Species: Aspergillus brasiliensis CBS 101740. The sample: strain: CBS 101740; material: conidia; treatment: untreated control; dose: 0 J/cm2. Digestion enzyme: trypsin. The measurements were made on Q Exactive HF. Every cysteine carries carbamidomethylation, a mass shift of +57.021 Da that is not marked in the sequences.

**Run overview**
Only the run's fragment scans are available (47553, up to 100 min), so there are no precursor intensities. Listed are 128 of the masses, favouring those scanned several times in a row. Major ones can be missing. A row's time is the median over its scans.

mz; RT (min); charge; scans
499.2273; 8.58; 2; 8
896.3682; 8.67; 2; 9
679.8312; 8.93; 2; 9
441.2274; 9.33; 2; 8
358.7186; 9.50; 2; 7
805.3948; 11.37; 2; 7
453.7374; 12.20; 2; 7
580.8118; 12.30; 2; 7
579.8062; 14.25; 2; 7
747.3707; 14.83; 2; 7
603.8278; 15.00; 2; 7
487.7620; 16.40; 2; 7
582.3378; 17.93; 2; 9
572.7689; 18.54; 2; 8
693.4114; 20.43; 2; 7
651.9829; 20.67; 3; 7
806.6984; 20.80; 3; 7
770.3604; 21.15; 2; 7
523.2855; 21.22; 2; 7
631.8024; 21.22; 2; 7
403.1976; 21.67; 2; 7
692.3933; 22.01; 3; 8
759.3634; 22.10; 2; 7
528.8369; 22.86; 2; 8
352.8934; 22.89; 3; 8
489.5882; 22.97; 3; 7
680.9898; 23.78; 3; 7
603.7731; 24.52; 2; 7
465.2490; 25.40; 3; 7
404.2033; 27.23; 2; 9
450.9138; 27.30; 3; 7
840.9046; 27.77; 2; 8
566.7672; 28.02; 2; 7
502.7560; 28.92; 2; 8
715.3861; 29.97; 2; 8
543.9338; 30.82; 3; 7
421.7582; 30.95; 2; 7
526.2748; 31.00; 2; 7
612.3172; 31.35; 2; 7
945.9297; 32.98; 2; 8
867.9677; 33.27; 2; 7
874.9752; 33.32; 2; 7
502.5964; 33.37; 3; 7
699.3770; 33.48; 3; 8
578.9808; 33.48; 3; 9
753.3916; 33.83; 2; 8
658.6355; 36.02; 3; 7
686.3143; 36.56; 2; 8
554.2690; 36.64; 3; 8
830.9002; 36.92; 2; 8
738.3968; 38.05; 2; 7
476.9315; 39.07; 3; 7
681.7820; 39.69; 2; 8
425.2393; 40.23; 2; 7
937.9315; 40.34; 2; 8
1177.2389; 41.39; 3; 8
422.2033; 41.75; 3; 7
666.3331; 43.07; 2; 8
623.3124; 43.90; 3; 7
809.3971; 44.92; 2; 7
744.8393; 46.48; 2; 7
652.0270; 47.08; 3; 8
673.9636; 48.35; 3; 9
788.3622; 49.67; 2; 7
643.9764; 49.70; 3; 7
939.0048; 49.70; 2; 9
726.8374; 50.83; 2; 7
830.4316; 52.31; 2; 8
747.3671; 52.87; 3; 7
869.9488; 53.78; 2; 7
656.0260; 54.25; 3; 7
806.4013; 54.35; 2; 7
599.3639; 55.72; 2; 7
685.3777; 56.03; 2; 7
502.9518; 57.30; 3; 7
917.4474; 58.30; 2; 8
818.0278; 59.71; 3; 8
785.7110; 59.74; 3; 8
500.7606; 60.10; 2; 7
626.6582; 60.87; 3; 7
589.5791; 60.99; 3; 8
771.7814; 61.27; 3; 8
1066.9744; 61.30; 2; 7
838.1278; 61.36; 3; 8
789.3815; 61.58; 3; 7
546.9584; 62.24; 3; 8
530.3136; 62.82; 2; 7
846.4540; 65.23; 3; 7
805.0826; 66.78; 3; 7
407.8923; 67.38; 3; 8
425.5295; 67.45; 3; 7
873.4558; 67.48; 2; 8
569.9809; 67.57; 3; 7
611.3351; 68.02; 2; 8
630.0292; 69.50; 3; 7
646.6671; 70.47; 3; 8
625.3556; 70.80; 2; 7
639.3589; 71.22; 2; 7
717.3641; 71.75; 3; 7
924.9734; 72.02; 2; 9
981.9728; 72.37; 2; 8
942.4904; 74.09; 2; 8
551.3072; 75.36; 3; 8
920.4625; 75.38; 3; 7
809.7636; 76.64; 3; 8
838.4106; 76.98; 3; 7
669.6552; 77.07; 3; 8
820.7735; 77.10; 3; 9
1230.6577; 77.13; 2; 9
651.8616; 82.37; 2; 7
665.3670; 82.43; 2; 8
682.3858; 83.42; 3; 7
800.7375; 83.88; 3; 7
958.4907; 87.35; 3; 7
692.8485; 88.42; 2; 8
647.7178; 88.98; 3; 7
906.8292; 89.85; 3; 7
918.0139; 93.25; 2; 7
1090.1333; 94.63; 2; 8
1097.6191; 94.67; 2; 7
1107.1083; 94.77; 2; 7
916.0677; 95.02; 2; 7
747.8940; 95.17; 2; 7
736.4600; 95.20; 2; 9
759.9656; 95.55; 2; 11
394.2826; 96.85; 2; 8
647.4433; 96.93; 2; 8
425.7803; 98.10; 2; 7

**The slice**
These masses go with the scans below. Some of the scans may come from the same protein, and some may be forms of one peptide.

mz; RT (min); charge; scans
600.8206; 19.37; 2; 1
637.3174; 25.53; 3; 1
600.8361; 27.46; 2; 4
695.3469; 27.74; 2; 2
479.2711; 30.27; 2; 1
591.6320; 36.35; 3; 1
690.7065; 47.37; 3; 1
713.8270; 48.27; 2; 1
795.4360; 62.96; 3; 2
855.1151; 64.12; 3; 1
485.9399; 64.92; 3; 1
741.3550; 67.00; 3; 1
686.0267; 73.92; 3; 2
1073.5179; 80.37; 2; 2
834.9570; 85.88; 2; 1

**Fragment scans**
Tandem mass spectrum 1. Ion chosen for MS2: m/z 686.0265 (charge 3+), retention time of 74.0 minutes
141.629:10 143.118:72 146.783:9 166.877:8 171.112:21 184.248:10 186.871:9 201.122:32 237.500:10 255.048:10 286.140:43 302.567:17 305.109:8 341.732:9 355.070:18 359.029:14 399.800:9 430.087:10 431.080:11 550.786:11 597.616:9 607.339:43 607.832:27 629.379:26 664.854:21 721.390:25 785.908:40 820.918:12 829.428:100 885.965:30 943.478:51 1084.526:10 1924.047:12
Fragment annotation: 629.38 = y5; 550.79 = y9++; 607.34 = y10++; 664.85 = y11++; 721.39 = y12++; 785.91 = y13++; 829.43 = y14++; 885.97 = y15++; 943.48 = y16++; 171.11 = b2; 286.14 = b3; 820.92 = y14-NH3++; 143.12 = a2; 201.12 = internal IS
Best hit: GIDISELDLNELDANRLR (confident)
From: Eukaryotic translation initiation factor 3 subunit A (TIF32, A0A1L9UTE8)

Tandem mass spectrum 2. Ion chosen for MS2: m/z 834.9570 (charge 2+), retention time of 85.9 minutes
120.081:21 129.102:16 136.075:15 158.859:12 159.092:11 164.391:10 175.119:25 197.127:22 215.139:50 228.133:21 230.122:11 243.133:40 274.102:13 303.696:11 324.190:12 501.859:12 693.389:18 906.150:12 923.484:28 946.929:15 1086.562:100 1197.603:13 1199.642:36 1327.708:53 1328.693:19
Fragment annotation: 175.12 = y1; 693.39 = y5; 1086.56 = y8; 1199.64 = y9; 1327.71 = y10; 243.13 = b2; 324.19 = b3-H2O; 215.14 = a2; 228.13 = internal VQ; 136.08 = imm. Y
Best hit: ELVQIYMVYLLER (confident)
From: Pre-mRNA-splicing ATP-dependent RNA helicase PRP28 (ASPBRDRAFT_55768, A0A1L9UHM7)

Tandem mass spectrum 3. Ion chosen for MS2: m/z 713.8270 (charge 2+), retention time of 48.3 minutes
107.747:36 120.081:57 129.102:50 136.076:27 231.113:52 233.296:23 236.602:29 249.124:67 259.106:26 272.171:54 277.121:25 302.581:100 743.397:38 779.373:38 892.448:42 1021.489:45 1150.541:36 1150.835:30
Fragment annotation: 272.17 = y2; 779.37 = y6; 892.45 = y7; 1021.49 = y8; 1150.54 = y9; 277.12 = b2; 259.11 = b2-H2O; 249.12 = a2; 120.08 = imm. F; 136.08 = imm. Y
Best hit: EFEELENTYPR (confident)
From: NADH-cytochrome b5 reductase (ASPBRDRAFT_63630, A0A1L9UTK1)

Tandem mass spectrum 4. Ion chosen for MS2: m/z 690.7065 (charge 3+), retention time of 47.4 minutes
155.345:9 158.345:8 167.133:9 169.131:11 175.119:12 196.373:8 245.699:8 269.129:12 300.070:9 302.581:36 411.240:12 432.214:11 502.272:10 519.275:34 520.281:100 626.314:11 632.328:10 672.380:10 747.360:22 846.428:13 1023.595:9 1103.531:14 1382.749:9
Fragment annotation: 175.12 = y1; 432.21 = y3; 632.33 = y5; 747.36 = y6; 846.43 = y7; 1103.53 = y10; 1023.60 = b11
Best hit: RPAIVTIGSAGEAVDTVEQR picked at isotope +1 (probable)
From: Pre-mRNA-splicing ATP-dependent RNA helicase PRP28 (ASPBRDRAFT_55768, A0A1L9UHM7)

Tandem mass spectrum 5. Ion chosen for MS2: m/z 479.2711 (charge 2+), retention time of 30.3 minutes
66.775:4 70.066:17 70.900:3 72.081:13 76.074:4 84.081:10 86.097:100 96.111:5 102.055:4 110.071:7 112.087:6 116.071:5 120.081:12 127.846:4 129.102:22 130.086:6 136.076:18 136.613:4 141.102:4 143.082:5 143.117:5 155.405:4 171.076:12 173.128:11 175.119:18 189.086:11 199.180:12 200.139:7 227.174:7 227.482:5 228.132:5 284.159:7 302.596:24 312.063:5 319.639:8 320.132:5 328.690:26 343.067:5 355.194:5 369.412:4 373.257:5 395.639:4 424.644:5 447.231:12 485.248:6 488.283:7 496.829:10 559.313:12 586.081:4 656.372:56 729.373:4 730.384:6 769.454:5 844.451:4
Fragment annotation: 175.12 = y1; 373.26 = y3; 488.28 = y4; 559.31 = y5; 656.37 = y6; 328.69 = y6++; 769.45 = y7; 189.09 = b2; 171.08 = b2-H2O; 284.16 = b3-H2O; 70.07 = imm. P; 72.08 = imm. V; 86.10 = imm. L/I; 112.09 = imm. R-NH3
Best hit: STLPADVVR (confident)
From: Pre-mRNA-splicing ATP-dependent RNA helicase PRP28 (ASPBRDRAFT_55768, A0A1L9UHM7)

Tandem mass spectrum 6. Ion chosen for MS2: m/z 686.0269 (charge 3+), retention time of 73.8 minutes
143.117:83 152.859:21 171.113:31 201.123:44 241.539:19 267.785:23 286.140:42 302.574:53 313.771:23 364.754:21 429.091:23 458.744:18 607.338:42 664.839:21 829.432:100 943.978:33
Same precursor as scan 1 and at about the same time. The peaks in common include that scan's b2, b3, y10++ and y14++.
Fragment annotation: 607.34 = y10++; 829.43 = y14++; 171.11 = b2; 286.14 = b3; 143.12 = a2; 201.12 = internal IS
Best hit: GIDISELDLNELDANRLR (probable)
From: Eukaryotic translation initiation factor 3 subunit A (TIF32, A0A1L9UTE8)

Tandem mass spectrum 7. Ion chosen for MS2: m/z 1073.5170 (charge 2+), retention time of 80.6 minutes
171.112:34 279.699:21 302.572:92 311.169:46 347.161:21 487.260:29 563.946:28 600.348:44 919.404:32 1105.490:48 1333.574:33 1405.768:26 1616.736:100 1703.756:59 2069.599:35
Fragment annotation: 919.40 = y7; 1105.49 = y8; 1333.57 = y10; 1616.74 = y13; 1703.76 = y14; 171.11 = b2; 311.17 = b4-H2O
Best hit: GIASISPSVDLWTNYCSFK picked at isotope +1 (probable)
From: Pre-mRNA-splicing ATP-dependent RNA helicase PRP28 (ASPBRDRAFT_55768, A0A1L9UHM7)

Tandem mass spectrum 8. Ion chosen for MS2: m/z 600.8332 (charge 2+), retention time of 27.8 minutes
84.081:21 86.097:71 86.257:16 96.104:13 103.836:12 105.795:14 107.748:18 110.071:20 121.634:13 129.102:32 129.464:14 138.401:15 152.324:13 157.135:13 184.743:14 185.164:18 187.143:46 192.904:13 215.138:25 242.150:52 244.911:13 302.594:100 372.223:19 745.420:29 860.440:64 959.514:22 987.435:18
Fragment annotation: 745.42 = y6; 860.44 = y7; 959.51 = y8; 242.15 = b3; 129.10 = y1-H2O; 84.08 = imm. K-NH3; 86.10 = imm. L/I
Best hit: GALVDVDEVRK (probable)
From: Eukaryotic translation initiation factor 3 subunit A (TIF32, A0A1L9UTE8)

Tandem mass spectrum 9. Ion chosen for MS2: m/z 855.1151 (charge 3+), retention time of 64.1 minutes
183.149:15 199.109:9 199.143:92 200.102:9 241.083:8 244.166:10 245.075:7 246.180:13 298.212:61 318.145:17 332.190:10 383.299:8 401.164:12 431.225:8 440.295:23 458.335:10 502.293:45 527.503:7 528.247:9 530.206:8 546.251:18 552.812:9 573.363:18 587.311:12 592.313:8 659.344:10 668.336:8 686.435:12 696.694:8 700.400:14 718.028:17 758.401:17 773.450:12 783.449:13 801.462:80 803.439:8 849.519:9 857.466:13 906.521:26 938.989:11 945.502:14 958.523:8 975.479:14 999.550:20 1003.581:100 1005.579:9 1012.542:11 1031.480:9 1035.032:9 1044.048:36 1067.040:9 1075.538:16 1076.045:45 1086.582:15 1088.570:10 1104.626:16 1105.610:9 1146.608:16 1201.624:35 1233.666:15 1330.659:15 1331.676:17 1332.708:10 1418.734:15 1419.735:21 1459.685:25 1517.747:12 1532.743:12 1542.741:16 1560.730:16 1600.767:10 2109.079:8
Fragment annotation: 246.18 = y2; 458.34 = y4; 573.36 = y5; 686.44 = y6; 849.52 = y7; 906.52 = y8; 1003.58 = y9; 502.29 = y9++; 1104.63 = y10; 552.81 = y10++; 1233.67 = y11; 440.30 = b4; 700.40 = b6; 801.46 = b7; 999.55 = b9; 1086.58 = b10; 1201.62 = b11; 1330.66 = b12; 1459.69 = b13; 1560.73 = b14; 783.45 = b7-H2O; 592.31 = b11-H2O++; 1542.74 = b14-H2O; 1532.74 = a14; 199.11 = internal TP; 199.14 = internal VV; 245.08 = internal DE; 318.15 = internal PGY; 401.16 = internal PTSD; 431.23 = internal PGYI; 530.21 = internal PTSDE; 546.25 = internal PGYID
Best hit: AVIRPYTPTSDEETPGYIDLVVK (confident)
From: NADH-cytochrome b5 reductase (ASPBRDRAFT_63630, A0A1L9UTK1)

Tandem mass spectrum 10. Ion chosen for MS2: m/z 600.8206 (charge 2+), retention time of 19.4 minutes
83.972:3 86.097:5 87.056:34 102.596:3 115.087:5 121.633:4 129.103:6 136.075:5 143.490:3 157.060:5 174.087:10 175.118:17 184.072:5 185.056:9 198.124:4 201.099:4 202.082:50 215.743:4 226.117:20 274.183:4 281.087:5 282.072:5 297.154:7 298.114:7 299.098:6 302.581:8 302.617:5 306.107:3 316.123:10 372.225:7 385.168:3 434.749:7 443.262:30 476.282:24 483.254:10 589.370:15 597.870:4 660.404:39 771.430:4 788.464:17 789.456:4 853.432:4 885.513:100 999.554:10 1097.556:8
Fragment annotation: 175.12 = y1; 274.18 = y2; 476.28 = y4; 589.37 = y5; 660.40 = y6; 788.46 = y7; 885.51 = y8; 443.26 = y8++; 999.55 = y9; 202.08 = b2; 316.12 = b3; 771.43 = y7-NH3; 434.75 = y8-NH3++; 184.07 = b2-H2O; 185.06 = b2-NH3; 298.11 = b3-H2O; 299.10 = b3-NH3; 87.06 = a1; 174.09 = a2; 198.12 = internal PQ-CO; 226.12 = internal PQ; 297.15 = internal PQA; 86.10 = imm. L/I
Best hit: NSNPQAITTVR (confident)
From: Pre-mRNA-splicing ATP-dependent RNA helicase PRP28 (ASPBRDRAFT_55768, A0A1L9UHM7)

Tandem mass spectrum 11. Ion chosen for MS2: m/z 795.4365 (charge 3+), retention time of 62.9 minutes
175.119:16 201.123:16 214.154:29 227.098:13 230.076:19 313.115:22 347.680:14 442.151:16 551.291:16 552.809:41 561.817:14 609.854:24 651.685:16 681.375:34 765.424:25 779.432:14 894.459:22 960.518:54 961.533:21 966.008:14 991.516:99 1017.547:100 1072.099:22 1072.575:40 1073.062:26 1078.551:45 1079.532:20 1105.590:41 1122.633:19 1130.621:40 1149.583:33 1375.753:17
Fragment annotation: 175.12 = y1; 551.29 = y4; 765.42 = y6; 894.46 = y7; 991.52 = y8; 1078.55 = y9; 1149.58 = y10; 1122.63 = b10; 561.82 = b10++; 1105.59 = b20++; 681.38 = b6-NH3; 552.81 = b10-H2O++; 609.85 = b11-NH3++; 1375.75 = b13-H2O; 214.15 = a2
Best hit: QLAQTRPVVELASPETLTQFR (probable)
From: Pre-mRNA-splicing ATP-dependent RNA helicase PRP28 (ASPBRDRAFT_55768, A0A1L9UHM7)

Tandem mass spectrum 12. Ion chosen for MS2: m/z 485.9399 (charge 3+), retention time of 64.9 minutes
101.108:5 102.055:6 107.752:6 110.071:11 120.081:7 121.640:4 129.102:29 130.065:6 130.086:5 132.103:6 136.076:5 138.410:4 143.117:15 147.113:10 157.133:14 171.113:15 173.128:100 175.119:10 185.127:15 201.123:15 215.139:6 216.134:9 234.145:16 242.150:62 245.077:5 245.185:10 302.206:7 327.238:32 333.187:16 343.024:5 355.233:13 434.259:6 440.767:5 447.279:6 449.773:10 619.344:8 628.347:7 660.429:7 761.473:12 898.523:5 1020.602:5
Fragment annotation: 147.11 = y1; 234.15 = y2; 434.26 = y4; 660.43 = y6; 761.47 = y7; 898.52 = y8; 449.77 = y8++; 628.35 = y11++; 201.12 = b2; 129.10 = y1-H2O; 130.09 = y1-NH3; 216.13 = y2-H2O; 440.77 = y8-H2O++; 619.34 = y11-H2O++; 173.13 = a2; 215.14 = internal TL; 245.08 = internal ED; 101.11 = imm. K; 102.06 = imm. E; 110.07 = imm. H
Best hit: SIEDIHTLLSLSK (confident)
From: Eukaryotic translation initiation factor 3 subunit A (TIF32, A0A1L9UTE8)

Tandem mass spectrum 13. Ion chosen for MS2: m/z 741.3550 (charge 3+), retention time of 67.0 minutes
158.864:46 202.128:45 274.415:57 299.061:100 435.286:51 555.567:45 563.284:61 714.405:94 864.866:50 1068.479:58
Fragment annotation: 563.28 = y4; 1068.48 = y8; 714.41 = b6
Best hit: KLETELLDDPDNFETWEK (possible)
From: Pre-mRNA-splicing ATP-dependent RNA helicase PRP28 (ASPBRDRAFT_55768, A0A1L9UHM7), if the peptide is right

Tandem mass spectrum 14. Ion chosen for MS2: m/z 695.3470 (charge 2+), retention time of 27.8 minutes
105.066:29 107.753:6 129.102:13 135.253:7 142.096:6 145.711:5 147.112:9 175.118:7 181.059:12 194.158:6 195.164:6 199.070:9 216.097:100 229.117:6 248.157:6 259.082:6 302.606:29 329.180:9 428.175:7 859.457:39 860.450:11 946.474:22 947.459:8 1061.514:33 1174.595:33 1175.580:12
Fragment annotation: 147.11 = y1; 248.16 = y2; 859.46 = y8; 946.47 = y9; 1061.51 = y10; 1174.60 = y11; 216.10 = b2; 329.18 = b3; 129.10 = y1-H2O; 199.07 = b2-NH3; 229.12 = internal LD; 428.18 = internal DSPQ
Best hit: SQLDSPQSDLATK (confident)
From: Pre-mRNA-splicing ATP-dependent RNA helicase PRP28 (ASPBRDRAFT_55768, A0A1L9UHM7)

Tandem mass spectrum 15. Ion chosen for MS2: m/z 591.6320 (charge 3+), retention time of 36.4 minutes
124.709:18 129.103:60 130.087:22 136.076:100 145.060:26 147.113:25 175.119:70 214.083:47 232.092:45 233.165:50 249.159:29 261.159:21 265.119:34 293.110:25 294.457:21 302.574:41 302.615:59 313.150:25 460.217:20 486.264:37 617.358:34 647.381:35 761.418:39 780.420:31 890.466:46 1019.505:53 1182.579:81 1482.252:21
Fragment annotation: 175.12 = y1; 647.38 = y6; 761.42 = y7; 890.47 = y8; 1019.51 = y9; 1182.58 = y10; 145.06 = b2; 232.09 = b3; 214.08 = b3-H2O; 313.15 = b4-H2O; 460.22 = b5-H2O; 233.17 = internal FI-CO; 261.16 = internal FI; 265.12 = internal YE-CO; 293.11 = internal YE; 136.08 = imm. Y
Best hit: SGSVFIYEENSSGIKR (confident)
From: Camp independent regulatory protein (ASPBRDRAFT_198711, A0A1L9UBS1)

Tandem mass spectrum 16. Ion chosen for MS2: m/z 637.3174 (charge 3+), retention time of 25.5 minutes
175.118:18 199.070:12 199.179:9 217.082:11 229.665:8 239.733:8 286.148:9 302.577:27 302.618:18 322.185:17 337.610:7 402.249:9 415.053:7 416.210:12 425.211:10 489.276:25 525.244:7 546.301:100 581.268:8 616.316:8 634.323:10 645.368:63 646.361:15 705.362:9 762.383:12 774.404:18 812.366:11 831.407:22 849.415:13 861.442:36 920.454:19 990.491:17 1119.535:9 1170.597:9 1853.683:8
Fragment annotation: 175.12 = y1; 402.25 = y3; 489.28 = y4; 546.30 = y5; 645.37 = y6; 774.40 = y7; 861.44 = y8; 990.49 = y9; 322.19 = b3; 634.32 = b7; 705.36 = b8; 762.38 = b9; 849.42 = b10; 425.21 = b10++; 920.45 = b11; 525.24 = b12++; 286.15 = y2-NH3; 616.32 = b7-H2O; 831.41 = b10-H2O; 416.21 = b10-H2O++; 199.07 = internal ES-H2O; 217.08 = internal ES
Best hit: ALHPGSAAGSAESEVGSVQR (confident)
From: Eukaryotic translation initiation factor 3 subunit A (TIF32, A0A1L9UTE8)

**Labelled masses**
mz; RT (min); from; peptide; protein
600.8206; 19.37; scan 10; NSNPQAITTVR; Pre-mRNA-splicing ATP-dependent RNA helicase PRP28 (A0A1L9UHM7)
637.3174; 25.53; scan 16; ALHPGSAAGSAESEVGSVQR; TIF32
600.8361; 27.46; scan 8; GALVDVDEVRK; TIF32
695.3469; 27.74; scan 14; SQLDSPQSDLATK; Pre-mRNA-splicing ATP-dependent RNA helicase PRP28 (A0A1L9UHM7)
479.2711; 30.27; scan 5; STLPADVVR; Pre-mRNA-splicing ATP-dependent RNA helicase PRP28 (A0A1L9UHM7)
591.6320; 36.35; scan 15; SGSVFIYEENSSGIKR; Camp independent regulatory protein (A0A1L9UBS1)
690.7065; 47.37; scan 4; RPAIVTIGSAGEAVDTVEQR picked at isotope +1; Pre-mRNA-splicing ATP-dependent RNA helicase PRP28 (A0A1L9UHM7)
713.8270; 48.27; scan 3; EFEELENTYPR; NADH-cytochrome b5 reductase (A0A1L9UTK1)
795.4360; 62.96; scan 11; QLAQTRPVVELASPETLTQFR; Pre-mRNA-splicing ATP-dependent RNA helicase PRP28 (A0A1L9UHM7)
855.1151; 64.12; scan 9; AVIRPYTPTSDEETPGYIDLVVK; NADH-cytochrome b5 reductase (A0A1L9UTK1)
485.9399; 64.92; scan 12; SIEDIHTLLSLSK; TIF32
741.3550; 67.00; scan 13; KLETELLDDPDNFETWEK (uncertain); Pre-mRNA-splicing ATP-dependent RNA helicase PRP28 (A0A1L9UHM7), if the peptide is right
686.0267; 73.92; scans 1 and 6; GIDISELDLNELDANRLR; TIF32
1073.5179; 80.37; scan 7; GIASISPSVDLWTNYCSFK picked at isotope +1; Pre-mRNA-splicing ATP-dependent RNA helicase PRP28 (A0A1L9UHM7)
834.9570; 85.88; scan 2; ELVQIYMVYLLER; Pre-mRNA-splicing ATP-dependent RNA helicase PRP28 (A0A1L9UHM7)

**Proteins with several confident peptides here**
- Scans 1, 6, 8, 12 and 16: 4 peptides of Eukaryotic translation initiation factor 3 subunit A (TIF32, A0A1L9UTE8). These scans cover residues 263-275, 363-373, 528-547 and 685-702 of its 1079 residues.
- Scans 2, 4, 5, 7, 10, 11 and 14: 7 peptides of Pre-mRNA-splicing ATP-dependent RNA helicase PRP28 (ASPBRDRAFT_55768, A0A1L9UHM7). These scans cover residues 50-60, 100-118, 189-209, 407-419, 493-514 and 1187-1206 of its 1395 residues. Scan 13 may belong here too.
- Scans 3 and 9: 2 peptides of NADH-cytochrome b5 reductase (ASPBRDRAFT_63630, A0A1L9UTK1). These scans cover residues 122-144 and 229-239 of its 322 residues.